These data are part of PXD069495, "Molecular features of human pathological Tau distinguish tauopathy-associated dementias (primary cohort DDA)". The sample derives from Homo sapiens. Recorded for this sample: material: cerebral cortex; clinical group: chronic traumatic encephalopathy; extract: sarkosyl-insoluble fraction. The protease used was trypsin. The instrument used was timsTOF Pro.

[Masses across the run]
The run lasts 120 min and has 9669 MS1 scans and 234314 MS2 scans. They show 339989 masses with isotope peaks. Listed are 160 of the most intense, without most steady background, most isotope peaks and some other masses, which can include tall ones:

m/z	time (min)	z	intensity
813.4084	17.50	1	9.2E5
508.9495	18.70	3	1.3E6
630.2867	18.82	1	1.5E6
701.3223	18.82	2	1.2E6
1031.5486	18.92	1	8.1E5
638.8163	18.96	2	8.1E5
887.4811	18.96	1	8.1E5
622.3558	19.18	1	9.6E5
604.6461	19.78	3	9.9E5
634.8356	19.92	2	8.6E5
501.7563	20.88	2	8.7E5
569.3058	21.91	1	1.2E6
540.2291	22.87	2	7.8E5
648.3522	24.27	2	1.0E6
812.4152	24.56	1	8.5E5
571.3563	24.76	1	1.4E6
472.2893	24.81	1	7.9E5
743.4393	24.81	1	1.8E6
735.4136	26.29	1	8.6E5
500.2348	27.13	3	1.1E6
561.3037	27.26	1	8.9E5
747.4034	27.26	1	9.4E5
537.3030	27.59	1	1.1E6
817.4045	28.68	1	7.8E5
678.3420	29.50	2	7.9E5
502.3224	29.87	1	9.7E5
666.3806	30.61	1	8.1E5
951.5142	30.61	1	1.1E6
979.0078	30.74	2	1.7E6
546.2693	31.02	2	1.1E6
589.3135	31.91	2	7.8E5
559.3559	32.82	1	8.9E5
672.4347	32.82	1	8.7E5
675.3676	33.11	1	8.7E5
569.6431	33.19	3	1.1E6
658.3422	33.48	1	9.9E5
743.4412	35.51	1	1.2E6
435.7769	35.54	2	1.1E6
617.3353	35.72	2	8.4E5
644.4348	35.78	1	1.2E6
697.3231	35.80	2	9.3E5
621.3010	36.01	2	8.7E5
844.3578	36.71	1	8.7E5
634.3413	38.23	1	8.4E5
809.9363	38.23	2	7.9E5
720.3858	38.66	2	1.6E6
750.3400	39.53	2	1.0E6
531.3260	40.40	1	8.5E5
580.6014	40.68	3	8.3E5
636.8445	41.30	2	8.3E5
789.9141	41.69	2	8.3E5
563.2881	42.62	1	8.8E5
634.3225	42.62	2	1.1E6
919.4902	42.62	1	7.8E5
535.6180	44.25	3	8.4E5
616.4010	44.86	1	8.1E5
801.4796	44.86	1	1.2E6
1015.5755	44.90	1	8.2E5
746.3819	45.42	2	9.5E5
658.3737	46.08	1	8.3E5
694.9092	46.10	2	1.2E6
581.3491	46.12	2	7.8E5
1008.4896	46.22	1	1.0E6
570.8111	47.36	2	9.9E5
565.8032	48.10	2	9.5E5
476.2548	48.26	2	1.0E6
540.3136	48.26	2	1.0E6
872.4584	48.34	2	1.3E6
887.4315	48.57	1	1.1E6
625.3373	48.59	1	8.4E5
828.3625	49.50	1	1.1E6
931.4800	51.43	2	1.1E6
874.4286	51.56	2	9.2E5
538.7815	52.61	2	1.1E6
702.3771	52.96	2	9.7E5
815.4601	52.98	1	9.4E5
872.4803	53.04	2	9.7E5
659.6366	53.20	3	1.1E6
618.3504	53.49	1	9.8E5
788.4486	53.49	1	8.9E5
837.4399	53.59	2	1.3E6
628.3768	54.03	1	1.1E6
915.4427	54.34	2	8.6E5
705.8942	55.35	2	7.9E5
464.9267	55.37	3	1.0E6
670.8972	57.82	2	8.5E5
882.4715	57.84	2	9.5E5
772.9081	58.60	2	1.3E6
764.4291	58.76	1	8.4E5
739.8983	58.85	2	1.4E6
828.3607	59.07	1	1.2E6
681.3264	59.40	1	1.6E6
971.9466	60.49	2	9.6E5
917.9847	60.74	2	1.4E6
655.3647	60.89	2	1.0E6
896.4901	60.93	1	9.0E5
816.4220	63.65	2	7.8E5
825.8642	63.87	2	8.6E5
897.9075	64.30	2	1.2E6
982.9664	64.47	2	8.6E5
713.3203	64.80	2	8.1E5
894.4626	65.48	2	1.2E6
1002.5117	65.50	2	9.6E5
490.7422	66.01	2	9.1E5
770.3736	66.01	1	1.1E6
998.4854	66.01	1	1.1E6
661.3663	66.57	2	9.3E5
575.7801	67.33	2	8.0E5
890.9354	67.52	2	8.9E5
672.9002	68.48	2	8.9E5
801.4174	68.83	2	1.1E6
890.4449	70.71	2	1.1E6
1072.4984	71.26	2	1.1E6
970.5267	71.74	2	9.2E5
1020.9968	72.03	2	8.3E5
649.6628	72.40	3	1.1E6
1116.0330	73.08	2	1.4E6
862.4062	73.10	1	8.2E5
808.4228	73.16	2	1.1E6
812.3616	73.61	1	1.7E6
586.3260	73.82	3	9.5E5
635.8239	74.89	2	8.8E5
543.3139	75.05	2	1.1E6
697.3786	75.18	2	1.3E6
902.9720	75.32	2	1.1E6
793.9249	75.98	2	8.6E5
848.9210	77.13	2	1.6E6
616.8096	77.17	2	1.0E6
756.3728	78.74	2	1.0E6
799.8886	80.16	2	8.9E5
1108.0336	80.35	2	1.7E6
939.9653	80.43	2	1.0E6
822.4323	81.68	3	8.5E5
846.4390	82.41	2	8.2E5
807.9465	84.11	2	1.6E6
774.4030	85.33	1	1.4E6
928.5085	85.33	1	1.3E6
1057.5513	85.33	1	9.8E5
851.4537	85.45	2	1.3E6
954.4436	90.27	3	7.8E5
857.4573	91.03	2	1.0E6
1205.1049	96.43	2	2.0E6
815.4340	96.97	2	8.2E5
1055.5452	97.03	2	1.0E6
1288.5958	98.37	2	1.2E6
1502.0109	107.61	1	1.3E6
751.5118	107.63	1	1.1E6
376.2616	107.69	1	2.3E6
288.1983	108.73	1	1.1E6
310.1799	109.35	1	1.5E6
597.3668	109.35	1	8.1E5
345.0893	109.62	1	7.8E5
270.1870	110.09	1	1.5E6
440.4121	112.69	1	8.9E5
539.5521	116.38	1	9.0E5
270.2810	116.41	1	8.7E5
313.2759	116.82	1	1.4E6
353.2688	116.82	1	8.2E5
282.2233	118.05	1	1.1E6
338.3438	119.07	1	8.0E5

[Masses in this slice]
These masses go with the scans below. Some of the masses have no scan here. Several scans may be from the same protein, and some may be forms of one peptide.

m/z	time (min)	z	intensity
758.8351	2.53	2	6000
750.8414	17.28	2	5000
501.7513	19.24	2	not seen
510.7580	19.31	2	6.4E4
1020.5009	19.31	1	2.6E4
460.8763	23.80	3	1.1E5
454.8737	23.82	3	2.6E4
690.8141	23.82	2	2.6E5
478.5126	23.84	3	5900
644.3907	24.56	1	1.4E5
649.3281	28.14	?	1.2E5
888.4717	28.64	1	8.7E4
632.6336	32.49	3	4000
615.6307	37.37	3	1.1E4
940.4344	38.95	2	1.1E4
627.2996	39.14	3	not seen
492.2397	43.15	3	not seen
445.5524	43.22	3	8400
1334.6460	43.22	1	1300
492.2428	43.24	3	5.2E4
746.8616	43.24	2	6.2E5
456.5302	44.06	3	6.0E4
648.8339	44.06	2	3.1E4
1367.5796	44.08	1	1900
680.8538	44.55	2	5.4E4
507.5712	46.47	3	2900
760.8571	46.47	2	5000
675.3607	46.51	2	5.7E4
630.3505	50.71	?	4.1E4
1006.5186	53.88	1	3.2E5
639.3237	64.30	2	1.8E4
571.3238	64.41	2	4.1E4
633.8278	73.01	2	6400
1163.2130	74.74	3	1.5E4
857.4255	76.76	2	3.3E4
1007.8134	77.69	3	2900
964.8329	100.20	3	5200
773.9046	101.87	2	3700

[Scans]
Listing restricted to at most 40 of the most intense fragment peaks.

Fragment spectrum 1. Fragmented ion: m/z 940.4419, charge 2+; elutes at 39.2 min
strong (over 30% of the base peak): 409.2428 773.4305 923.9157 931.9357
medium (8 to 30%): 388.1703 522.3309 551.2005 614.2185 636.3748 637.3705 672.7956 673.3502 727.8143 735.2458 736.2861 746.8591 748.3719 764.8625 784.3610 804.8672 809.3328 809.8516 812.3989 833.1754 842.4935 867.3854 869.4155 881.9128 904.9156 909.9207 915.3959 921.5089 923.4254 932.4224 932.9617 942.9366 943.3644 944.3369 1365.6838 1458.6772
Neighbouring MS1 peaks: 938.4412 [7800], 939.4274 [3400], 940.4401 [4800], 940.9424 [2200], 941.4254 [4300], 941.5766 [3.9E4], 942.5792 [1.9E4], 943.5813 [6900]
Candidate sequences:
* AGQMENTNNFHNLYVK, 99%
Explained peaks: p-NH3++ 931.9357 | y6+ 773.4305 | y3+ 409.2428 | b4+ 388.1703 | y4+ 522.3309 | y12++ 746.8591 | b9-NH3+ 943.3644 | y15++ 904.9156 | y5+ 636.3748 | b15++ 867.3854 | b6-NH3+ 614.2185 | b13-NH3++ 727.8143 | y13++ 812.3989 | b14-NH3++ 809.3328

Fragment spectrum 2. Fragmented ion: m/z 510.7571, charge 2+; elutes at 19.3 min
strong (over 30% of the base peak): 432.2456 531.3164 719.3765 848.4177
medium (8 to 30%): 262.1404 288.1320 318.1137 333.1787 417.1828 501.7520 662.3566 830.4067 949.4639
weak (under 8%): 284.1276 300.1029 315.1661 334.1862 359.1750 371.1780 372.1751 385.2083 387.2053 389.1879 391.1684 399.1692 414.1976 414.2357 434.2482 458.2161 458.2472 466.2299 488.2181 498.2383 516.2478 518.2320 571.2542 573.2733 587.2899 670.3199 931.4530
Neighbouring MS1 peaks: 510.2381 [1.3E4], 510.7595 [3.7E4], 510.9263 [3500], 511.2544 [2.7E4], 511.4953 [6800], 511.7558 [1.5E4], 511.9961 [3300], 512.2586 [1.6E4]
Candidate sequences:
* ATEGMVVADK, 99%
Explained peaks: y7+ 719.3765 | y8+ 848.4177 | y4+ 432.2456 | y5+ 531.3164 | y3+ 333.1787 | y6+ 662.3566 | y8-H2O+ 830.4067 | internal-EGMV 417.1828 | y9+ 949.4639 | y2+ 262.1404 | internal-EGM 318.1137 | p-H2O++ 501.7520 | b6-H2O+ 571.2542 | internal-GMVV 387.2053 | b7-H2O+ 670.3199 | internal-EGM-H2O 300.1029 | internal-VVAD 385.2083 | y9-H2O+ 931.4530 | b3-H2O+ 284.1276 | y9-H2O++ 466.2299 | y3-H2O+ 315.1661 | y4-H2O+ 414.2357

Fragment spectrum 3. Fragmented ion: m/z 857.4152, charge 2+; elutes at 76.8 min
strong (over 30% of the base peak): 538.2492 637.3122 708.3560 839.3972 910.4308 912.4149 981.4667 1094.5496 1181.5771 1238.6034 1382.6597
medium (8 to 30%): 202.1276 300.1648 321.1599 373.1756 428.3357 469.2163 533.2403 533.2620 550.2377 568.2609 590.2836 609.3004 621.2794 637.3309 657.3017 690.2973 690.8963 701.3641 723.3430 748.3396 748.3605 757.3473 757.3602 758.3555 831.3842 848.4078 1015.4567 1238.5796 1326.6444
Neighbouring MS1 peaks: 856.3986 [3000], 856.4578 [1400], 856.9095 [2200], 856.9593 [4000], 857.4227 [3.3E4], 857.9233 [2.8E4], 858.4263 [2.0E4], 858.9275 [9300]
Candidate sequences:
* VTMGSGSLAAMAVFEDK, 99%
Explained peaks: y9+ 981.4667 | y4+ 538.2492 | y10+ 1094.5496 | y8+ 910.4308 | y14+ 1382.6597 | y7+ 839.3972 | y5+ 637.3122 | y6+ 708.3560 | y11+ 1181.5771 | y12+ 1238.6034 | y3-H2O+ 373.1756 | b6+ 533.2403 | y15-H2O++ 748.3396 | p-H2O++ 848.4078 | y15++ 757.3602

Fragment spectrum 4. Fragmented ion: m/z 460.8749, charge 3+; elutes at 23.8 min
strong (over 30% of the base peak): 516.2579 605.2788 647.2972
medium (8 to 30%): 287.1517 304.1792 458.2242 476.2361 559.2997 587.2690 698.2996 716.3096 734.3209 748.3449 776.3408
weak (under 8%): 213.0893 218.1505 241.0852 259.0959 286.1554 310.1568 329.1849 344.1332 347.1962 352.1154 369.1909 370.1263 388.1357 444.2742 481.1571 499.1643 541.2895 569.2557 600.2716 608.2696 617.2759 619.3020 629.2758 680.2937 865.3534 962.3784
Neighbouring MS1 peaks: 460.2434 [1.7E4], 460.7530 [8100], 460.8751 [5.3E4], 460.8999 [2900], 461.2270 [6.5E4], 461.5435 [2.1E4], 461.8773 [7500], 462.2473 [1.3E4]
Candidate sequences:
* FRPDMEEEEAK, 99%
Explained peaks: b4+ 516.2579 | y5+ 605.2788 | b5+ 647.2972 | y6+ 734.3209 | y6-H2O+ 716.3096 | y4+ 476.2361 | b6+ 776.3408 | y5-H2O+ 587.2690 | b2-NH3+ 287.1517 | y4-H2O+ 458.2242 | b2+ 304.1792 | a6+ 748.3449 | a5+ 619.3020 | y3+ 347.1962 | internal-EEE-H2O 370.1263 | y3-H2O+ 329.1849 | internal-RPD 369.1909 | internal-EEE 388.1357 | y2+ 218.1505 | internal-PD 213.0893 | y8-H2O+ 962.3784 | y10++ 617.2759 | y10-H2O++ 608.2696

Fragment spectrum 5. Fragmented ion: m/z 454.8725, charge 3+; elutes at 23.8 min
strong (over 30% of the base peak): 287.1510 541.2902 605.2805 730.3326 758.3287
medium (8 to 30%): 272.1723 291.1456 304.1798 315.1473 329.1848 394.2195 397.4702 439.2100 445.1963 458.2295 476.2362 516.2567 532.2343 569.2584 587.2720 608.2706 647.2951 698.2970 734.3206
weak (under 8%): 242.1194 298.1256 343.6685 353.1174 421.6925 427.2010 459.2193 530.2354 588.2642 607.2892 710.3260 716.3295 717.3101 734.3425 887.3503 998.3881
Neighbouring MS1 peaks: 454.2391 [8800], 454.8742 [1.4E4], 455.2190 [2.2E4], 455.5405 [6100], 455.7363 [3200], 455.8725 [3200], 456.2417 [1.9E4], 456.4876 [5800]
Relative to scan 4, this peptide measures about 18.01 Da lighter. Shared peaks include that scan's b2+, b4+, b5+, y4+ and y5+. Moved by the same mass, divided by the ion's charge: scan 4's b6+ to 758.3287, y10++ to 608.2706.
Candidate sequences:
* FRPDME(-h2o)EEEAK, 80%
* FRPDMEE(-h2o)EEAK, 5%
Positional isomers that this scan does not fully resolve.
Explained peaks (best match): y5+ 605.2805 | b6+ 758.3287 | b2-NH3+ 287.1510 | a6+ 730.3326 | y4+ 476.2362 | b4+ 516.2567 | y3-H2O+ 329.1848 | y5-H2O+ 587.2720 | y10++ 608.2706 | b2+ 304.1798 | y6-H2O+ 698.2970 | b5+ 647.2951 | b5-H2O++ 315.1473 | y4-H2O+ 458.2295

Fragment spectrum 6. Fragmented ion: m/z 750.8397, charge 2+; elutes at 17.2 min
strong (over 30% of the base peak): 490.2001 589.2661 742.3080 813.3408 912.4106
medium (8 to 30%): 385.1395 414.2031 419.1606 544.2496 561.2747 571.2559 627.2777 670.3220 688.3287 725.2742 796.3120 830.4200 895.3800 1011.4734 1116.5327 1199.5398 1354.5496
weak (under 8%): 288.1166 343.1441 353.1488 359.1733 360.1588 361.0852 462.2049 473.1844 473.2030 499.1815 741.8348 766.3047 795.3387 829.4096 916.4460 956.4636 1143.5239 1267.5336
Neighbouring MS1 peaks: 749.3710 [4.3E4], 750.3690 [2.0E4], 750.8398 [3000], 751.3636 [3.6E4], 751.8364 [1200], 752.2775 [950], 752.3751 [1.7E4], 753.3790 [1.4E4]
Compared with scan 2, this peptide measures about 480.17 Da heavier. Shifted by that mass: that scan's y2+ to 742.3080 (y6+ here), y3+ to 813.3408 (y7+ here), y4+ to 912.4106 (y8+ here), y5+ to 1011.4734 (y9+ here), y7+ to 1199.5398 (y11+ here).
Candidate sequences:
* ATEGMVVADKNC(triox)SK, 90%
Explained peaks: y8+ 912.4106 | y7+ 813.3408 | y6+ 742.3080 | b6+ 589.2661 | b5+ 490.2001 | y9+ 1011.4734 | b6-H2O+ 571.2559 | a6+ 561.2747 | y5+ 627.2777 | b7+ 688.3287 | y11+ 1199.5398 | y8-NH3+ 895.3800 | internal-TEGM 419.1606 | b13+ 1354.5496 | b11+ 1116.5327 | y3+ 385.1395 | b7-H2O+ 670.3220 | y7-NH3+ 796.3120 | y6-NH3+ 725.2742 | b12+ 1267.5336 | y4+ 499.1815 | a5+ 462.2049 | p-H2O++ 741.8348 | internal-TEG 288.1166 | y7-H2O+ 795.3387

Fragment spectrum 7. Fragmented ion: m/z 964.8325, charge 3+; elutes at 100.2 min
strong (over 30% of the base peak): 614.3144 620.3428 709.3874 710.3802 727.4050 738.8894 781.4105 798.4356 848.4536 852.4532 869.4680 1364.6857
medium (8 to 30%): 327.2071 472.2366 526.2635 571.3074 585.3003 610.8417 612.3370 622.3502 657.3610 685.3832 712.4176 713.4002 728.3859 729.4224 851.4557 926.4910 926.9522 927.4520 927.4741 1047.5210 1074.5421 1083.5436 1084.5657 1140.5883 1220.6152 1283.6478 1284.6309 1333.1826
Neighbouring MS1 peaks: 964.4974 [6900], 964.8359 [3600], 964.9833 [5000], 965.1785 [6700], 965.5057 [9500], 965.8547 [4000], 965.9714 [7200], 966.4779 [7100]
Candidate sequences:
* NLVSEAIAAGIFNDLGSGSN(deam)IDLC(pam)VISK, 85%
Explained peaks: y7+ 848.4536 | b7+ 727.4050 | b9+ 869.4680 | b8+ 798.4356 | y5+ 620.3428 | b6+ 614.3144 | b8-NH3+ 781.4105 | b9-NH3+ 852.4532 | y13+ 1364.6857 | b7-H2O+ 709.3874 | b7-NH3+ 710.3802 | y17++ 927.4520 | b3+ 327.2071 | y11+ 1220.6152 | y21++ 1083.5436 | b9-H2O+ 851.4557 | b10+ 926.4910 | y25++ 1283.6478 | y21-H2O++ 1074.5421 | y26++ 1333.1826

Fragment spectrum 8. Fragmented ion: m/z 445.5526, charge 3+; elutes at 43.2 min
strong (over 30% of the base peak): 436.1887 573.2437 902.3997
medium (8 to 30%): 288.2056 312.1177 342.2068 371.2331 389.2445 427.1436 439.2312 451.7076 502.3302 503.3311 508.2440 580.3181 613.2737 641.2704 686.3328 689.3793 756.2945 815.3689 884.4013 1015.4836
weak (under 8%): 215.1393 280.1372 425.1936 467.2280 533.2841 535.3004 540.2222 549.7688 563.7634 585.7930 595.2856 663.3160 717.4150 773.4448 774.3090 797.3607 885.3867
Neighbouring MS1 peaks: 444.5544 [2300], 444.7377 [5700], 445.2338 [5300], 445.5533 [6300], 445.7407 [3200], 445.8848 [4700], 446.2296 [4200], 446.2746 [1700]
Candidate sequences:
* FATLSELHC(pam)DK, 99%
Explained peaks: y7+ 902.3997 | y3+ 436.1887 | y4+ 573.2437 | y6+ 815.3689 | y5+ 686.3328 | y8++ 508.2440 | y8+ 1015.4836 | y7++ 451.7076 | y7-H2O+ 884.4013 | y7-NH3+ 885.3867 | y9-H2O++ 549.7688 | internal-LHC(pam) 425.1936 | y6-H2O+ 797.3607 | internal-LHC(pam)D 540.2222 | internal-TL 215.1393

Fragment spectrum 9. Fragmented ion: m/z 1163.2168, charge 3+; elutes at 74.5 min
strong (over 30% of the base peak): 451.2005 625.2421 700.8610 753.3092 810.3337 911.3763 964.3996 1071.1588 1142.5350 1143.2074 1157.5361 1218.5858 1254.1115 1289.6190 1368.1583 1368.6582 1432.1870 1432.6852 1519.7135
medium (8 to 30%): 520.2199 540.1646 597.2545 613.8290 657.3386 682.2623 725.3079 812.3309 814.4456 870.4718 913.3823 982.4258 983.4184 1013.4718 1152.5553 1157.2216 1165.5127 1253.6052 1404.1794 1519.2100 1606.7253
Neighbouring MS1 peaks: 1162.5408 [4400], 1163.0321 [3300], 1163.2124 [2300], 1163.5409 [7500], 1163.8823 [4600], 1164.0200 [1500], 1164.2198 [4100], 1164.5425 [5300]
Candidate sequences:
* IYC(pam)C(pam)GAGTAADTDM(ox)TTQLISSNLELHSLSTGR, 90%
Explained peaks: y26++ isotope 1368.6582 | y28++ isotope 1432.6852 | b6+ 753.3092 | y30+++ 1071.1588 | b3+ 451.2005 | b7+ 810.3337 | y29++ isotope 1519.7135 | p-NH3+++ 1157.5361 | b8+ 911.3763 | y26++ 1368.1583 | b4+ 625.2421 | y28++ 1432.1870 | y13++ 700.8610 | b9-H2O+ 964.3996 | y8+ 870.4718 | y23++ 1253.6052 | p-H2O+++ 1157.2216 | b5+ 682.2623 | y11++ 613.8290 | a6+ 725.3079 | y29++ 1519.2100 | b9+ 982.4258 | a4+ 597.2545 | y12++ 657.3386

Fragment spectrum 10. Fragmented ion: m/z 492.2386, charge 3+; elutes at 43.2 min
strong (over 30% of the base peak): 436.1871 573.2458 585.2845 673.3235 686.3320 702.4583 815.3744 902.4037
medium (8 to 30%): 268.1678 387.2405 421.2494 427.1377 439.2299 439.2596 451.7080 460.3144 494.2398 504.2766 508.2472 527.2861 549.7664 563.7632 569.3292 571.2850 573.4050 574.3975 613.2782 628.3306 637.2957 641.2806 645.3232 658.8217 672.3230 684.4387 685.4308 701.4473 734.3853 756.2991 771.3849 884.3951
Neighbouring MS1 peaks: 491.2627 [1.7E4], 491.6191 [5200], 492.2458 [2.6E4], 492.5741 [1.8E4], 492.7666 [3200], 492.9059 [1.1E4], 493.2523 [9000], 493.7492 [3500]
Against scan 8, the neutral mass is about 140.06 Da heavier. The two peak together, so the shorter may have broken off the longer in the ion source. The peaks in common include that scan's y3+, y4+, y5+, y6+, y7+, y7++ and y8++.
Candidate sequences:
* GTFAT(-h2o)LSELHC(pam)DK, 90%
Explained peaks: y7+ 902.4037 | y4+ 573.2458 | y10++ 585.2845 | y3+ 436.1871 | y6+ 815.3744 | y5+ 686.3320 | y7++ 451.7080 | y9++ 549.7664 | y7-H2O+ 884.3951 | internal-HC(pam)D 427.1377 | y11++ 658.8217 | y8++ 508.2472 | internal-AT(-h2o)L 268.1678

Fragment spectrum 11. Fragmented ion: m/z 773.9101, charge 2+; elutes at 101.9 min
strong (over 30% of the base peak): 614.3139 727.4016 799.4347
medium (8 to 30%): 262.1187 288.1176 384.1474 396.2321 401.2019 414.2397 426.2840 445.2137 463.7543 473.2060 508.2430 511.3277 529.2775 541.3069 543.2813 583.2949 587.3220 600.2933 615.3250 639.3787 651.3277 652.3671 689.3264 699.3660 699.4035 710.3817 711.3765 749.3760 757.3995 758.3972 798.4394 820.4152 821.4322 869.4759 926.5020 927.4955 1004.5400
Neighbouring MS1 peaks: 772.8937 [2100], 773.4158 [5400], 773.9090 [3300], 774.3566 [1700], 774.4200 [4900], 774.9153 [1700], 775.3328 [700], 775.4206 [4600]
Compared with scan 7, the neutral mass is about 1345.67 Da lighter. The peaks in common include scan 7's b6+, b7+, b8+, b9+ and b10+.
Candidate sequences:
* NLVSEAIAAGIFNDL, 99%
Explained peaks: b6+ 614.3139 | b7+ 727.4016 | b4+ 414.2397 | y4+ 508.2430 | b7-NH3+ 710.3817 | y7+ 749.3760 | b9+ 869.4759 | a7+ 699.4035 | b8+ 798.4394 | b5+ 543.2813 | y10+ 1004.5400 | y8+ 820.4152 | internal-FN 262.1187 | b10+ 926.5020 | internal-SEA 288.1176 | internal-SEAI 401.2019

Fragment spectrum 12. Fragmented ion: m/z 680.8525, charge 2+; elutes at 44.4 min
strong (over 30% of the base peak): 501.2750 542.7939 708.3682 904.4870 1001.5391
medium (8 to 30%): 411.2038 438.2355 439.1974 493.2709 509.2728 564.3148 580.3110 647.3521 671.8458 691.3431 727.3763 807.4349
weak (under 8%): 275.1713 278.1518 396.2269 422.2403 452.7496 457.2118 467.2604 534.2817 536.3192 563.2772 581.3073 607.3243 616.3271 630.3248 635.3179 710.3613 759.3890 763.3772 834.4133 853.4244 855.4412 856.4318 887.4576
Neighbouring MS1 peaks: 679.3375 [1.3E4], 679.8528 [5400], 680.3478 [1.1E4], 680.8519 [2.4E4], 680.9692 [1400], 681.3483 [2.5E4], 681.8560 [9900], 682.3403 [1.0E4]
Candidate sequences:
* (pyro)-EFTPPVQAAYQK, 40%
Explained peaks: y9++ 501.2750 | y8+ 904.4870 | y10-H2O++ 542.7939 | y6+ 708.3682 | y9+ 1001.5391 | y5+ 580.3110 | y3+ 438.2355 | y7+ 807.4349 | internal-PPVQAA 564.3148 | p-H2O++ 671.8458 | y4+ 509.2728 | y6-NH3+ 691.3431 | b4-H2O+ 439.1974 | y8++ 452.7496 | internal-PVQAAY 630.3248 | y8-NH3+ 887.4576 | y11-H2O++ 616.3271 | internal-PPVQ 422.2403 | b6-H2O+ 635.3179 | internal-PVQAA 467.2604 | y5-NH3+ 563.2772 | b8-H2O+ 834.4133 | b4+ 457.2118 | y2+ 275.1713 | internal-PVQA 396.2269 | b7-H2O+ 763.3772

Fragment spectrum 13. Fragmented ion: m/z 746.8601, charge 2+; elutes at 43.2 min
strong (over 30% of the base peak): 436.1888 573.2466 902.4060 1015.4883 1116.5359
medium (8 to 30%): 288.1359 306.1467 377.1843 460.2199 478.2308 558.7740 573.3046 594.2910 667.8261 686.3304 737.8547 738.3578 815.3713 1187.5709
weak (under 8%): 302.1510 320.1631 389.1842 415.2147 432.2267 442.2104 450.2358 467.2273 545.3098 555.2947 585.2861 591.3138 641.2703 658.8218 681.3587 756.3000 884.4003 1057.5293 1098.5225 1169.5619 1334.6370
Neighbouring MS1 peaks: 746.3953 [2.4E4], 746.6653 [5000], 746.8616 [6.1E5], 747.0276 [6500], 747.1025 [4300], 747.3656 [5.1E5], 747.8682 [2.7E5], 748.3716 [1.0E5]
Compared with scan 10, the neutral mass is about 18.01 Da heavier. Shared peaks include scan 10's y3+, y4+, y5+, y6+ and y7+. Moved by the same mass, divided by the ion's charge: that scan's y9++ to 558.7740, y10++ to 594.2910, y11++ to 667.8261.
Candidate sequences:
* GTFATLSELHC(pam)DK, 99%
Explained peaks: y7+ 902.4060 | y9+ 1116.5359 | y8+ 1015.4883 | y4+ 573.2466 | y3+ 436.1888 | b3-H2O+ 288.1359 | y10+ 1187.5709 | y5+ 686.3304 | y6+ 815.3713 | b5-H2O+ 460.2199 | y11++ 667.8261 | b3+ 306.1467 | y10++ 594.2910 | b5+ 478.2308 | y9++ 558.7740 | b6-H2O+ 573.3046 | b4+ 377.1843 | p-H2O++ isotope 738.3578 | p-H2O++ 737.8547 | y7-H2O+ 884.4003 | internal-TFA 320.1631 | y10-H2O+ 1169.5619 | y11+ 1334.6370 | y9-H2O+ 1098.5225 | internal-TFA-H2O 302.1510 | internal-SELH 467.2273 | y10-H2O++ 585.2861 | b6+ 591.3138 | y11-H2O++ 658.8218 | a5+ 450.2358 | b10+ 1057.5293

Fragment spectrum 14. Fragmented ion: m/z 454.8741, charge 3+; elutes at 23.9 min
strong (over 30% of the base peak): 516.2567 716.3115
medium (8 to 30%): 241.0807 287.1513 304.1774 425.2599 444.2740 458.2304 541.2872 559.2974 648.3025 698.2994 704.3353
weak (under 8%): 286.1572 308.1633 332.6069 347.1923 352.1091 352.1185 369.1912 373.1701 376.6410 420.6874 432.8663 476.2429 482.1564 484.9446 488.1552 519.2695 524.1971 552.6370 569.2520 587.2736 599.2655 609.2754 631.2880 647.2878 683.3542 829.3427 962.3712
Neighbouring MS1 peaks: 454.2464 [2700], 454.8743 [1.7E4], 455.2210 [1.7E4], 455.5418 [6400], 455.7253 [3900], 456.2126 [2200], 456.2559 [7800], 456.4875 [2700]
Against scan 4, this peptide measures about 18.00 Da lighter. Recurring here: that scan's b2+, b4+, b5+, y3+ and y4+. Moved by the same mass: scan 4's y5+ to 587.2736, y6+ to 716.3115.
Candidate sequences:
* FRPDMEE(-h2o)EEAK, 60%
* FRPDMEEE(-h2o)EAK, 25%
* FRPDME(-h2o)EEEAK, 5%
Positional isomers that this scan does not fully resolve.
Explained peaks (best match): b4+ 516.2567 | y6+ 716.3115 | y6-H2O+ 698.2994 | b2-NH3+ 287.1513 | y4-H2O+ 458.2304 | b2+ 304.1774 | internal-EE(-h2o) 241.0807 | internal-RPD 369.1912 | b5+ 647.2878 | y7-H2O+ 829.3427 | y4+ 476.2429 | y5+ 587.2736 | y5-H2O+ 569.2520 | y3+ 347.1923 | y10-H2O++ 599.2655 | y8+ 962.3712

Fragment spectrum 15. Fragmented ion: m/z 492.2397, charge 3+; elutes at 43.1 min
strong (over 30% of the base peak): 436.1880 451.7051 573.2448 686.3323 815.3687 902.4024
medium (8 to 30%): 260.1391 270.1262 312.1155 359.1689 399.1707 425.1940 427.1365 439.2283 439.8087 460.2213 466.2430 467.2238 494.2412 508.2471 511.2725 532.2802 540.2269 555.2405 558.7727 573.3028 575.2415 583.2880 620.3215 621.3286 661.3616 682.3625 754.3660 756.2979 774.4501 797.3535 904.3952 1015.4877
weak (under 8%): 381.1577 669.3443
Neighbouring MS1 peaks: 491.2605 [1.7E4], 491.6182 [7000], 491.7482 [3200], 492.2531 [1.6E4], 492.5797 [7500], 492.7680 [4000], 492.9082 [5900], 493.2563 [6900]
Same precursor as scan 10 and at about the same time. A modification may sit on another residue here, which would move the fragments between the two sites. Shared peaks include scan 10's y3+, y4+, y5+, y6+, y7+, y7++ and y8++.
Candidate sequences:
* GT(-h2o)FATLSELHC(pam)DK, 85%
Explained peaks: y4+ 573.2448 | y5+ 686.3323 | y7+ 902.4024 | y3+ 436.1880 | y7++ 451.7051 | y6+ 815.3687 | a3+ 260.1391 | y8++ 508.2471 | b5+ 460.2213 | internal-SELH 467.2238 | y8+ 1015.4877 | b3-H2O+ 270.1262 | y4-H2O+ 555.2405 | y9++ 558.7727 | y6-H2O+ 797.3535 | b4+ 359.1689 | internal-LHC(pam) 425.1940 | b6+ 573.3028 | internal-LHC(pam)D 540.2269 | internal-HC(pam)D 427.1365

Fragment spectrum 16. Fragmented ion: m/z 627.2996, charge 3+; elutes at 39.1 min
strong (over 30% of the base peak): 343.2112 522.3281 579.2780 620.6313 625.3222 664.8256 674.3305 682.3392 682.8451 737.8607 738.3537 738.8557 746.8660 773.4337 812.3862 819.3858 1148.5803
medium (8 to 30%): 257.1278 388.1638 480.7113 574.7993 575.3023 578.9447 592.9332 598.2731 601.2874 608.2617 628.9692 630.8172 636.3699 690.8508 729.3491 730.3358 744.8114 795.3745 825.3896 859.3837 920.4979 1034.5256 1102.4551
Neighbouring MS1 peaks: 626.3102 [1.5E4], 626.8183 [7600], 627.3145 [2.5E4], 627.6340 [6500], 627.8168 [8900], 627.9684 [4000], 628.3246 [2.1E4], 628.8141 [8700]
Same neutral mass as scan 1, in a different charge state and at about the same time. Recurring here: scan 1's b4+, y4+, y5+, y6+, y12++ and y13++.
Candidate sequences:
* AGQMENTNNFHNLYVK, 99%
Explained peaks: y13++ 812.3862 | y12++ 746.8660 | y11++ isotope 682.8451 | y11++ 682.3392 | y12-NH3++ isotope 738.8557 | y12-NH3++ 738.3537 | y6+ 773.4337 | y10++ 625.3222 | y12-H2O++ 737.8607 | y9+ 1148.5803 | y4+ 522.3281 | y8+ 1034.5256 | y5+ 636.3699 | b3+ 257.1278 | b4+ 388.1638 | y9++ isotope 575.3023 | y9++ 574.7993 | y7+ 920.4979

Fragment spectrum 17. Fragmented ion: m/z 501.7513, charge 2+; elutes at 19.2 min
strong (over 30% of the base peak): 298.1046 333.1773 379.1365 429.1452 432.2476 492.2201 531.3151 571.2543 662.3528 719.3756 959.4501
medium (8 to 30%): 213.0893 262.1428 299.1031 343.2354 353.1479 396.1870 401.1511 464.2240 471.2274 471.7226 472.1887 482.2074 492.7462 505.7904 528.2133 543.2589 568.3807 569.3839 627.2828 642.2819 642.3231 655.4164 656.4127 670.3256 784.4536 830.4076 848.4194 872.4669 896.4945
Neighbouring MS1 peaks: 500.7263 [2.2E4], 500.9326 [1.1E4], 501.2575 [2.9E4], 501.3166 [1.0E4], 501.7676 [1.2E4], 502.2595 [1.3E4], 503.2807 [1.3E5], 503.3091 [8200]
Against scan 2, this peptide measures about 18.01 Da lighter. The peaks in common include scan 2's y2+, y3+, y4+, y5+, y6+, y7+ and y8+.
Candidate sequences:
* AT(-h2o)EGMVVADK, 85%
Explained peaks: y7+ 719.3756 | y5+ 531.3151 | y3+ 333.1773 | y4+ 432.2476 | b6+ 571.2543 | y6+ 662.3528 | b5+ 472.1887 | y8-H2O+ 830.4076 | p-H2O++ 492.7462 | y2+ 262.1428 | b7+ 670.3256 | y8+ 848.4194 | internal-T(-h2o)EGM 401.1511 | internal-T(-h2o)E 213.0893 | a6+ 543.2589

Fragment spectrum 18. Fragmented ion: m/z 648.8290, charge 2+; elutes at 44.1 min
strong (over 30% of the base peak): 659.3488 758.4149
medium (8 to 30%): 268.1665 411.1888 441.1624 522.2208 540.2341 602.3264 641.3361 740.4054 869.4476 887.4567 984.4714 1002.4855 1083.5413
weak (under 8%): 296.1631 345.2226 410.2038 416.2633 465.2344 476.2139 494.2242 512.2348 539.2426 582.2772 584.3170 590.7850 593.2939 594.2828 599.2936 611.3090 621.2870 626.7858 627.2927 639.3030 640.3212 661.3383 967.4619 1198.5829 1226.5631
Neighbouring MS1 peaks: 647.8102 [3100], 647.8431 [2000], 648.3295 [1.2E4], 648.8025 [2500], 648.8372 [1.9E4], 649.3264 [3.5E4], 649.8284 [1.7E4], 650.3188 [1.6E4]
Candidate sequences:
* VNVD(-h2o)EVGGEALGR, 80%
* VNVDE(-h2o)VGGEALGR, 5%
Positional isomers that this scan does not fully resolve.
Explained peaks (best match): y7+ 659.3488 | y8+ 758.4149 | y6+ 602.3264 | y10+ 984.4714 | y9+ 887.4567 | y7-H2O+ 641.3361 | y9-H2O+ 869.4476 | y11+ 1083.5413 | b5-NH3+ 522.2208 | y8-H2O+ 740.4054 | y4+ 416.2633 | p-NH3++ 640.3212 | y3+ 345.2226 | y12-NH3++ 590.7850 | y12++ 599.2936 | b5+ 539.2426 | b3-NH3+ 296.1631 | b6-NH3+ 621.2870 | y6-H2O+ 584.3170 | b4+ 410.2038 | y10-NH3+ 967.4619

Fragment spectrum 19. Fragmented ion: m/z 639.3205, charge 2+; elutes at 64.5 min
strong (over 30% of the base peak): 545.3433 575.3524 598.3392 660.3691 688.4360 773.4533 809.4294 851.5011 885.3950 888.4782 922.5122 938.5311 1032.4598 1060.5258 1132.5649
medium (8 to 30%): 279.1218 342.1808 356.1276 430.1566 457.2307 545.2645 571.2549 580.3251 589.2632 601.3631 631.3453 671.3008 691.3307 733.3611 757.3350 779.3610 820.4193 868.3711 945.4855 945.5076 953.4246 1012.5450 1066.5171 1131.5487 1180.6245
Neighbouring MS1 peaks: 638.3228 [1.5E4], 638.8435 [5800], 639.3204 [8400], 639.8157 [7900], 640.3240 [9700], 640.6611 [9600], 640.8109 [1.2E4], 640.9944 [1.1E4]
Candidate sequences:
* IHFISPNIYC(pam), 70%
Explained peaks: b7+ 809.4294 | b5+ 598.3392 | b8+ 922.5122 | b5-H2O+ 580.3251 | y2+ 356.1276

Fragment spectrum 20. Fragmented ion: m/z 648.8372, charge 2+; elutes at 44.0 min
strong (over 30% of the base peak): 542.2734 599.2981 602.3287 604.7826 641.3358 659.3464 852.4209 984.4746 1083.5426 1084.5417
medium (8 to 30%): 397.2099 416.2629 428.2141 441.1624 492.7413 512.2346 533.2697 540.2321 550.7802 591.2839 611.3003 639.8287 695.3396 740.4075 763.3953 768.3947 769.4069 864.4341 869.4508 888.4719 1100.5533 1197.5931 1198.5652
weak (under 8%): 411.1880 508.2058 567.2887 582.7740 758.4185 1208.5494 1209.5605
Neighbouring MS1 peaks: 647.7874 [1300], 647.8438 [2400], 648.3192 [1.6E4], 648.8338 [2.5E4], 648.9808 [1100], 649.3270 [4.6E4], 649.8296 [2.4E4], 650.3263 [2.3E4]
Candidate sequences:
* VNVDE(-h2o)VGGEALGR, 50%
* VNVDEVGGE(-h2o)ALGR, 20%
Positional isomers that this scan does not fully resolve.
Explained peaks (best match): y10+ 984.4746 | y7+ 659.3464 | y12++ 599.2981 | y9-NH3+ 852.4209 | y6+ 602.3287 | y7-H2O+ 641.3358 | y11++ 542.2734 | y11+ 1083.5426 | y9+ 869.4508 | y8-H2O+ 740.4075 | y4+ 416.2629 | p-H2O++ 639.8287 | b7+ 695.3396 | y10++ 492.7413 | y12+ 1197.5931 | b4+ 428.2141 | y11-H2O++ 533.2697 | y8+ 758.4185 | b4-NH3+ 411.1880

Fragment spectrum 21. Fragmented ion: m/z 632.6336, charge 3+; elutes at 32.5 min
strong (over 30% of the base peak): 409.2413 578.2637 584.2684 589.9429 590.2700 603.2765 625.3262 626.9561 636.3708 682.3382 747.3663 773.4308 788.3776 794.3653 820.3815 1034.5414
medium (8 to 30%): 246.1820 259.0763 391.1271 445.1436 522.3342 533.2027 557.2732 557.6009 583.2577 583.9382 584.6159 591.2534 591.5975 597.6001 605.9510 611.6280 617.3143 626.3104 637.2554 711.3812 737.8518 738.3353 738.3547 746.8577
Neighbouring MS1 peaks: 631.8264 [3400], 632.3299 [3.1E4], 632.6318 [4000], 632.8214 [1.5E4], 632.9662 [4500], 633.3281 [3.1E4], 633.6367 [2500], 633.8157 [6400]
Relative to scan 16, the neutral mass is about 16.00 Da heavier. The peaks in common include scan 16's y4+, y5+, y6+, y8+, y10++, y11++ and y12++. Shifted by that mass, divided by the ion's charge: that scan's y13++ to 820.3815.
Candidate sequences:
* AGQM(ox)ENTNNFHNLYVK, 99%
Explained peaks: y5+ 636.3708 | y6+ 773.4308 | p-NH3+++ 626.9561 | y13++ 820.3815 | y13-CH4SO++ 788.3776 | y11++ 682.3382 | y14+++ 589.9429 | y3+ 409.2413 | y8+ 1034.5414 | y10++ 625.3262 | internal-M(ox)EN 391.1271 | y12-NH3++ 738.3547 | y12++ 746.8577 | y4+ 522.3342 | y12-H2O++ 737.8518 | y2+ 246.1820 | b5+ 533.2027

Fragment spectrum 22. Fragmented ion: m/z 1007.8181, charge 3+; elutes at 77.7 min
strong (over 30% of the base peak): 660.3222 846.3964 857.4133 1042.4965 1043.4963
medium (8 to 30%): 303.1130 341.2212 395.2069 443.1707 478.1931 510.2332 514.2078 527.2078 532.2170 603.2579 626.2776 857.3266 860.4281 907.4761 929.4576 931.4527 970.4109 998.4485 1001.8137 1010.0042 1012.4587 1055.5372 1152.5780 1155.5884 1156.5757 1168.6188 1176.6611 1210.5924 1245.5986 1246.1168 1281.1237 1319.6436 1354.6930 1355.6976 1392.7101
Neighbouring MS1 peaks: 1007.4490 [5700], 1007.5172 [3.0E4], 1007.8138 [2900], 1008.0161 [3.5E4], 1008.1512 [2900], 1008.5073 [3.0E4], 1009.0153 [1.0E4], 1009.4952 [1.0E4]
Candidate sequences:
* C(pam)GAGTAADTDMTTQLISSNLELHSLSTGR, 60%
Explained peaks: b6-H2O+ 514.2078 | p-H2O+++ 1001.8137 | y23++ 1245.5986 | b5-H2O+ 443.1707 | b3+ 303.1130 | b7+ 603.2579 | y24++ 1281.1237 | y21++ 1152.5780 | b6+ 532.2170

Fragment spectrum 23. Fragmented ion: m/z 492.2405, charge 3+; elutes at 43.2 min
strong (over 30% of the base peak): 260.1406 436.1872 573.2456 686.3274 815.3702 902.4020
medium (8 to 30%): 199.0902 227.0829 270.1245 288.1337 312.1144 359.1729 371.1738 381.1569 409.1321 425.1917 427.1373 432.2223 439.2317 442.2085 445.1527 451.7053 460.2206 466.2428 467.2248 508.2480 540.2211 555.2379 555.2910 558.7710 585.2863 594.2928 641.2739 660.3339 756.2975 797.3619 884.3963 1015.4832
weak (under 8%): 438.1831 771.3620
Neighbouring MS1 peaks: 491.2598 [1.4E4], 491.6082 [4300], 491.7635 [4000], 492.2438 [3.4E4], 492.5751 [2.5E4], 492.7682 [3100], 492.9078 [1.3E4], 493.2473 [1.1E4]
The same precursor as scan 15 and at about the same time. The peaks in common include that scan's y4+, y5+, y6+, y7+, y7++, y8+, y8++ and y9++.
Candidate sequences:
* GT(-h2o)FATLSELHC(pam)DK, 85%
Explained peaks: y4+ 573.2456 | y7+ 902.4020 | y3+ 436.1872 | y5+ 686.3274 | y6+ 815.3702 | a3+ 260.1406 | y7++ 451.7053 | y8++ 508.2480 | internal-SELH 467.2248 | internal-HC(pam) 312.1144 | y8+ 1015.4832 | b5+ 460.2206 | y7-H2O+ 884.3963 | y10++ 594.2928 | internal-HC(pam)D 427.1373 | y4-H2O+ 555.2379 | b5-H2O+ 442.2085 | y9++ 558.7710 | y6-H2O+ 797.3619 | b4+ 359.1729 | b3+ 288.1337 | y10-H2O++ 585.2863 | internal-LHC(pam)D 540.2211 | b6-H2O+ 555.2910 | b3-H2O+ 270.1245 | a5+ 432.2223 | b7+ 660.3339 | b8-H2O+ 771.3620

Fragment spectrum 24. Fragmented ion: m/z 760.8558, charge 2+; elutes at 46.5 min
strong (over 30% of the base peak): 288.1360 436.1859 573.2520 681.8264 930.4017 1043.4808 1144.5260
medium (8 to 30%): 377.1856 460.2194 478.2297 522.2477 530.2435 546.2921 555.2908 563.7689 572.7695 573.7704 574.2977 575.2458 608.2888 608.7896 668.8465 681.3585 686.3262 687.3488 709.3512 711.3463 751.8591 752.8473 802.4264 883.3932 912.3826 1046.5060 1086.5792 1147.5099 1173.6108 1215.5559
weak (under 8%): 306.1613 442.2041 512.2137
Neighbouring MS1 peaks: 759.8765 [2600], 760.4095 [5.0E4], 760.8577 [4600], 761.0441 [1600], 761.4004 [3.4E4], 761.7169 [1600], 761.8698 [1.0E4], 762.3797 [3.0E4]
Against scan 13, the neutral mass is about 27.99 Da heavier. Recurring here: that scan's b4+, b5+, y3+, y4+ and y5+. Shifted by that mass, divided by the ion's charge: that scan's y7+ to 930.4017, y8+ to 1043.4808, y9+ to 1144.5260, y9++ to 572.7695, y10+ to 1215.5559.
Candidate sequences:
* GTFATLS(fo)ELHC(pam)DK, 90%
Explained peaks: y7+ 930.4017 | y9+ 1144.5260 | b3-H2O+ 288.1360 | y8+ 1043.4808 | y4+ 573.2520 | y11++ 681.8264 | y3+ 436.1859 | y10+ 1215.5559 | y9++ 572.7695 | b5+ 478.2297 | y8++ 522.2477 | b5-H2O+ 460.2194 | p-H2O++ 751.8591 | y9-H2O++ 563.7689 | y5+ 686.3262 | y7-H2O+ 912.3826 | b4+ 377.1856 | y10++ 608.2888

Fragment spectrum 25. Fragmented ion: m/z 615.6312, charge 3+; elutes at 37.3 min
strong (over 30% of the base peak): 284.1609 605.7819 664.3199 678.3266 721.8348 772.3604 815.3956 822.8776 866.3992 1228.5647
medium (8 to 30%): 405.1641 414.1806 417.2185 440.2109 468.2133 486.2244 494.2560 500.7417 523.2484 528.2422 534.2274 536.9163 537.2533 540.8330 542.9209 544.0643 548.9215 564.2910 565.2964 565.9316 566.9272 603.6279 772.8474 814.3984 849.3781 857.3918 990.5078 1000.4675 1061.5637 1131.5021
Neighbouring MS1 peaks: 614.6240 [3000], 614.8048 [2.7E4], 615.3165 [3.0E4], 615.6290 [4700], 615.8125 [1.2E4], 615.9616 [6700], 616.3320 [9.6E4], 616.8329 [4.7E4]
Candidate sequences:
* ISTTDVPMGQHNFQNR, 99%
Explained peaks: y15++ 866.3992 | y11++ 664.3199 | y12++ 721.8348 | y14++ 822.8776 | y13++ 772.3604 | y10+ 1228.5647 | y5+ 678.3266 | y6+ 815.3956 | b3-H2O+ 284.1609 | internal-STTD 405.1641 | y8++ 500.7417 | y3+ 417.2185 | y8+ 1000.4675 | y15-H2O++ 857.3918 | y14+++ 548.9215 | y4+ 564.2910 | internal-PMGQ 414.1806 | y9+ 1131.5021

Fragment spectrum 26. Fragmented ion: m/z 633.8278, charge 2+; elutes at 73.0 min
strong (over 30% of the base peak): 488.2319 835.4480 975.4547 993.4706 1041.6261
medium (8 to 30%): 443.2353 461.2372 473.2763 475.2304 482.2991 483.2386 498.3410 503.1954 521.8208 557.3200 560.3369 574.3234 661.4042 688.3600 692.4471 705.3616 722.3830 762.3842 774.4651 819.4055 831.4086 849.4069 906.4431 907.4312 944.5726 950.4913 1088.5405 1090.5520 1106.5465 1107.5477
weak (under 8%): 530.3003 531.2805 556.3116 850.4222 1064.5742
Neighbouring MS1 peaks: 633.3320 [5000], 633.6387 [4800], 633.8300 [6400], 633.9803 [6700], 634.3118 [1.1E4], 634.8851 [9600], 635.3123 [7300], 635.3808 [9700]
Candidate sequences:
* LPYVTMGSGSLAA, 99%
Explained peaks: b10-H2O+ 975.4547 | b10+ 993.4706 | b6+ 705.3616 | b5+ 574.3234 | b7+ 762.3842 | b11-H2O+ 1088.5405 | b4+ 473.2763 | b9+ 906.4431 | internal-PYVT 461.2372 | b11+ isotope 1107.5477 | b8+ 849.4069 | b8-H2O+ 831.4086 | b11+ 1106.5465 | b5-H2O+ 556.3116

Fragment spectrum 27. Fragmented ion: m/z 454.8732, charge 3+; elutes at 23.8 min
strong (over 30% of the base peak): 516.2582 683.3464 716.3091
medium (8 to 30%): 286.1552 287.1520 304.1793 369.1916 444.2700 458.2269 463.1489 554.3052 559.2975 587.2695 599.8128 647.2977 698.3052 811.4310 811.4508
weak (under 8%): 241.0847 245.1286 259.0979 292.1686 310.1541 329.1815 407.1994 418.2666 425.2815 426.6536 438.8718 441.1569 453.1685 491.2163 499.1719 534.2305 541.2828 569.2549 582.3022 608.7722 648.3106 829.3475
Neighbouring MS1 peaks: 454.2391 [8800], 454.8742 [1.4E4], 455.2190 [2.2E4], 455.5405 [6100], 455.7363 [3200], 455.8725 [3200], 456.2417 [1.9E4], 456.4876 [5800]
Candidate sequences:
* FRPDMEEEE(-h2o)AK, 45%
* FRPDMEEE(-h2o)EAK, 25%
* FRPDMEE(-h2o)EEAK, 15%
Positional isomers that this scan does not fully resolve.
Explained peaks (best match): b4+ 516.2582 | y6+ 716.3091 | y6-H2O+ 698.3052 | y5+ 587.2695 | b2-NH3+ 287.1520 | b2+ 304.1793 | b5+ 647.2977 | internal-RPD 369.1916 | y4+ 458.2269 | y5-H2O+ 569.2549 | internal-EE(-h2o) 241.0847 | y3+ 329.1815 | y7-H2O+ 829.3475 | internal-EEEE(-h2o) 499.1719

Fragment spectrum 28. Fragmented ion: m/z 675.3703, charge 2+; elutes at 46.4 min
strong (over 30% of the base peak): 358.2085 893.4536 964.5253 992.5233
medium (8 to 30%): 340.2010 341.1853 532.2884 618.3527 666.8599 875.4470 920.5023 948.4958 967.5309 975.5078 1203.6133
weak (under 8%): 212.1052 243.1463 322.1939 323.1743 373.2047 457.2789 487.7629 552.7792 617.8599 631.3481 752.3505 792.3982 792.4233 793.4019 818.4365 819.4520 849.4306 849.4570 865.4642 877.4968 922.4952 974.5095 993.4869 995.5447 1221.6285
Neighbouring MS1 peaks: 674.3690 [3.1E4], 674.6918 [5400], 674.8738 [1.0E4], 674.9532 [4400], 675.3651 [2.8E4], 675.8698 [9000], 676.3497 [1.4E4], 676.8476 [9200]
Candidate sequences:
* DFLRPYTVPNK, 99%
Explained peaks: b8+ 992.5233 | y3+ 358.2085 | a8+ 964.5253 | b7+ 893.4536 | b4+ 532.2884 | p-NH3++ 666.8599 | y3-NH3+ 341.1853 | y3-H2O+ 340.2010 | b10+ 1203.6133 | b8-NH3+ 975.5078 | b7-H2O+ 875.4470 | b8-H2O+ 974.5095 | b8-H2O++ 487.7629 | y7+ 818.4365 | internal-PN 212.1052 | b6+ 792.3982 | y4+ 457.2789 | y10++ 617.8599 | y2-H2O+ 243.1463

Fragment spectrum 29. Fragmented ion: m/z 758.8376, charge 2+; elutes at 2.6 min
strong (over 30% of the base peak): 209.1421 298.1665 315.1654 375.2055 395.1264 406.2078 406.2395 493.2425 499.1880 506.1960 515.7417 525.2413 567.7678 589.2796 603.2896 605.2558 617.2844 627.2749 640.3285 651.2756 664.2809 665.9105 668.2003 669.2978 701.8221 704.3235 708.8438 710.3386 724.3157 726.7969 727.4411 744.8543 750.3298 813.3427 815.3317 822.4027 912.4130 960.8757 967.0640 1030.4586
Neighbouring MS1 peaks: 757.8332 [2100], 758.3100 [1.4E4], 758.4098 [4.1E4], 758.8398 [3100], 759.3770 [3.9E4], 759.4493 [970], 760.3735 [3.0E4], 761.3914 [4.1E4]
Candidate sequences:
* ATEGM(ox)VVADKNC(triox)SK, 30%
Explained peaks: b7+ 704.3235 | y7+ 813.3427 | b5+ 506.1960 | y8+ 912.4130 | y5+ 627.2749 | b6+ 605.2558 | y4+ 499.1880 | p-NH3++ 750.3298 | b7-CH4SO+ 640.3285 | y12-NH3++ 664.2809 | internal-ADK 315.1654

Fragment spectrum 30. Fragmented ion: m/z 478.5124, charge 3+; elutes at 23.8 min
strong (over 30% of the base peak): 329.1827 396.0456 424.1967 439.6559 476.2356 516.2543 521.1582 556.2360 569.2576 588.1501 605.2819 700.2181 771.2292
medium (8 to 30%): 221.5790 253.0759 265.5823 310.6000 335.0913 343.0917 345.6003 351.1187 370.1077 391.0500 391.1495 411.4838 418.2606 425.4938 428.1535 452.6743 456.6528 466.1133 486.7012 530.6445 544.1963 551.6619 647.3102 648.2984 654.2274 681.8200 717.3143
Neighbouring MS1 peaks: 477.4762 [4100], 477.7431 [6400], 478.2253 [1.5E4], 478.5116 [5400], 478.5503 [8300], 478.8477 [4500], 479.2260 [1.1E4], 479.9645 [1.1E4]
Candidate sequences:
* FRPDMEEEEAK plus an iron(III) ion in place of three protons (+52.911 Da), site not determined, 40%
Explained peaks: y3-H2O+ 329.1827 | y4+ 476.2356 | y5+ 605.2819 | b5+ 700.2181

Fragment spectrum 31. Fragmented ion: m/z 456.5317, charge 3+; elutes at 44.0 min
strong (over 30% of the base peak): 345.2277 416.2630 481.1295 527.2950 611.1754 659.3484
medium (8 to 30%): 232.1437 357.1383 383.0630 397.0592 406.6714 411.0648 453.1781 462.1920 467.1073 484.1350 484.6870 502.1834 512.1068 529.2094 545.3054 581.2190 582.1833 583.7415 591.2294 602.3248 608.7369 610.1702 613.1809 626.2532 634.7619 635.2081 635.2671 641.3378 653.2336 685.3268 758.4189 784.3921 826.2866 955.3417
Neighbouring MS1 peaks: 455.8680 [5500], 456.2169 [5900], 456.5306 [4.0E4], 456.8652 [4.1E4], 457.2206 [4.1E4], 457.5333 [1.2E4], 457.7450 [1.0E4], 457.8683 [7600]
Candidate sequences:
* VNVDEVGGEALGR plus an iron(III) ion in place of three protons (+52.911 Da), site not determined, 90%
Explained peaks: y4+ 416.2630 | y5-H2O+ 527.2950 | y7+ 659.3484 | y3+ 345.2277 | b4+ 481.1295 | y5+ 545.3054 | b5+ 610.1702 | y6+ 602.3248 | y2+ 232.1437 | y8+ 758.4189 | y7-H2O+ 641.3378 | y12-NH3++ 626.2532 | internal-VD(fe)E 397.0592 | y12++ 634.7619

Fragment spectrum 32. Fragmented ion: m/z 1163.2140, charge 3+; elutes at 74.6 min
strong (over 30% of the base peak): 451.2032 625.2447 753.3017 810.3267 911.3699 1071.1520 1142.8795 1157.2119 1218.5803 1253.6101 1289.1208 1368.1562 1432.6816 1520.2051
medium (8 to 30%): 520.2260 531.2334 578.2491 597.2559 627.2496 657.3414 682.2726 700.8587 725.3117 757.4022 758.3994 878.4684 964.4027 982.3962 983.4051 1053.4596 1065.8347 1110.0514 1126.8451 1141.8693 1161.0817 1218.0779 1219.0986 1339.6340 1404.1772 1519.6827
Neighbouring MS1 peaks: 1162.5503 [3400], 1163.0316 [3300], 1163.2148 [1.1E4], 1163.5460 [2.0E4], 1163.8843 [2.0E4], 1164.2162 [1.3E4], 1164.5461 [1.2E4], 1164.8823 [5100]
Same precursor as scan 9 and at about the same time. Recurring here: scan 9's b6+, b7+, b8+, y12++, y13++, y23++, y26++ and y30+++.
Candidate sequences:
* IYC(pam)C(pam)GAGTAADTDM(ox)TTQLISSNLELHSLSTGR, 90%
Explained peaks: y26++ 1368.1562 | b6+ 753.3017 | y30+++ 1071.1520 | y24++ 1289.1208 | p-H2O+++ 1157.2119 | b3+ 451.2032 | b8+ 911.3699 | b7+ 810.3267 | y23++ 1253.6101 | b4+ 625.2447 | y13++ 700.8587 | p-CH4SO+++ 1141.8693 | y20++ 1110.0514 | y7+ 757.4022 | b10+ 1053.4596 | b5+ 682.2726 | b9+ 982.3962 | y22++ 1218.0779 | a6+ 725.3117 | y12++ 657.3414 | y25++ 1339.6340 | b9-H2O+ 964.4027

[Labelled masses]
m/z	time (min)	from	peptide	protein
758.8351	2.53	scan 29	ATEGM(ox)VVADKNC(triox)SK (only a guess)	PSMB7, if the peptide is right
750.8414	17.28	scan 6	ATEGMVVADKNC(triox)SK	PSMB7
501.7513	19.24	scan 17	AT(-h2o)EGMVVADK	PSMB7
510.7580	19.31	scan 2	ATEGMVVADK	PSMB7
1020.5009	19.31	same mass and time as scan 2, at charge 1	ATEGMVVADK	PSMB7
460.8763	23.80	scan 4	FRPDMEEEEAK	PSMB7
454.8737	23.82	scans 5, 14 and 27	FRPDME(-h2o)EEEAK (site uncertain)	PSMB7
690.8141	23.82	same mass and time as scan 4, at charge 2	FRPDMEEEEAK	PSMB7
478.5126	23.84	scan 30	FRPDMEEEEAK with an iron(III) ion in place of three protons (+52.911 Da) (unlocalised) (only a guess)	PSMB7, if the peptide is right
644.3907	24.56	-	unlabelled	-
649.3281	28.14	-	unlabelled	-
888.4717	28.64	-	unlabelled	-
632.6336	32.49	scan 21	AGQM(ox)ENTNNFHNLYVK	ADCY2
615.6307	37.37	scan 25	ISTTDVPMGQHNFQNR	ADCY2
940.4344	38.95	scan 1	AGQMENTNNFHNLYVK	ADCY2
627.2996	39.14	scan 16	AGQMENTNNFHNLYVK	ADCY2
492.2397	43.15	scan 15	GT(-h2o)FATLSELHC(pam)DK	HBB (or a close relative)
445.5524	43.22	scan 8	FATLSELHC(pam)DK	HBB (or a close relative)
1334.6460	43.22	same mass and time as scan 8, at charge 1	FATLSELHC(pam)DK	HBB (or a close relative)
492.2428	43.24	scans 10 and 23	GTFAT(-h2o)LSELHC(pam)DK	HBB (or a close relative)
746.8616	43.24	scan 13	GTFATLSELHC(pam)DK	HBB (or a close relative)
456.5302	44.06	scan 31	VNVDEVGGEALGR, carrying an iron(III) ion in place of three protons (+52.911 Da) at an undetermined site	HBB (or a close relative)
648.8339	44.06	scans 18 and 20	VNVD(-h2o)EVGGEALGR (site uncertain)	HBB (or a close relative)
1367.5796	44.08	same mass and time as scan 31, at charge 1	VNVDEVGGEALGR, carrying an iron(III) ion in place of three protons (+52.911 Da) at an undetermined site	HBB (or a close relative)
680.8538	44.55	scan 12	(pyro)-EFTPPVQAAYQK (only a guess)	HBB (or a close relative), if the peptide is right
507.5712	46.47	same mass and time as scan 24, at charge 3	GTFATLS(fo)ELHC(pam)DK	HBB (or a close relative)
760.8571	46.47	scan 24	GTFATLS(fo)ELHC(pam)DK	HBB (or a close relative)
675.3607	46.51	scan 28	DFLRPYTVPNK	PSMB7
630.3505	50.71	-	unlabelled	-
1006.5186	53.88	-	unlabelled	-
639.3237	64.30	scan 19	IHFISPNIYC(pam) (uncertain)	PSMB7, if the peptide is right
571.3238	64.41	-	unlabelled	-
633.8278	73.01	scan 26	LPYVTMGSGSLAA	PSMB7
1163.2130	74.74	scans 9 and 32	IYC(pam)C(pam)GAGTAADTDM(ox)TTQLISSNLELHSLSTGR	PSMB7
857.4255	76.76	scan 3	VTMGSGSLAAMAVFEDK	PSMB7
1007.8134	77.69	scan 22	C(pam)GAGTAADTDMTTQLISSNLELHSLSTGR (uncertain)	PSMB7, if the peptide is right
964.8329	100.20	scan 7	NLVSEAIAAGIFNDLGSGSN(deam)IDLC(pam)VISK	PSMB7
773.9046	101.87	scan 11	NLVSEAIAAGIFNDL	PSMB7

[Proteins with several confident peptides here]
- Scans 1, 16, 21 and 25: 2 peptides of Adenylate cyclase type 2 (ADCY2, Q08462). These scans cover residues 269-284 and 523-538 of its 1091 residues.
- Scans 2, 3, 4, 5, 6, 7, 9, 11, 14, 17, 26, 27, 28 and 32: 9 peptides of Proteasome subunit beta type-7 (PSMB7, Q99436). These scans cover residues 63-76, 84-115, 165-223 and 227-237 of its 277 residues. Scans 19, 22, 29 and 30 may belong here too.
- Scans 8, 10, 13, 15, 18, 23, 24 and 31: 3 peptides of Hemoglobin subunit beta (HBB, P68871). These scans cover residues 19-31 and 84-96 of its 147 residues. Scans 12 and 20 may belong here too.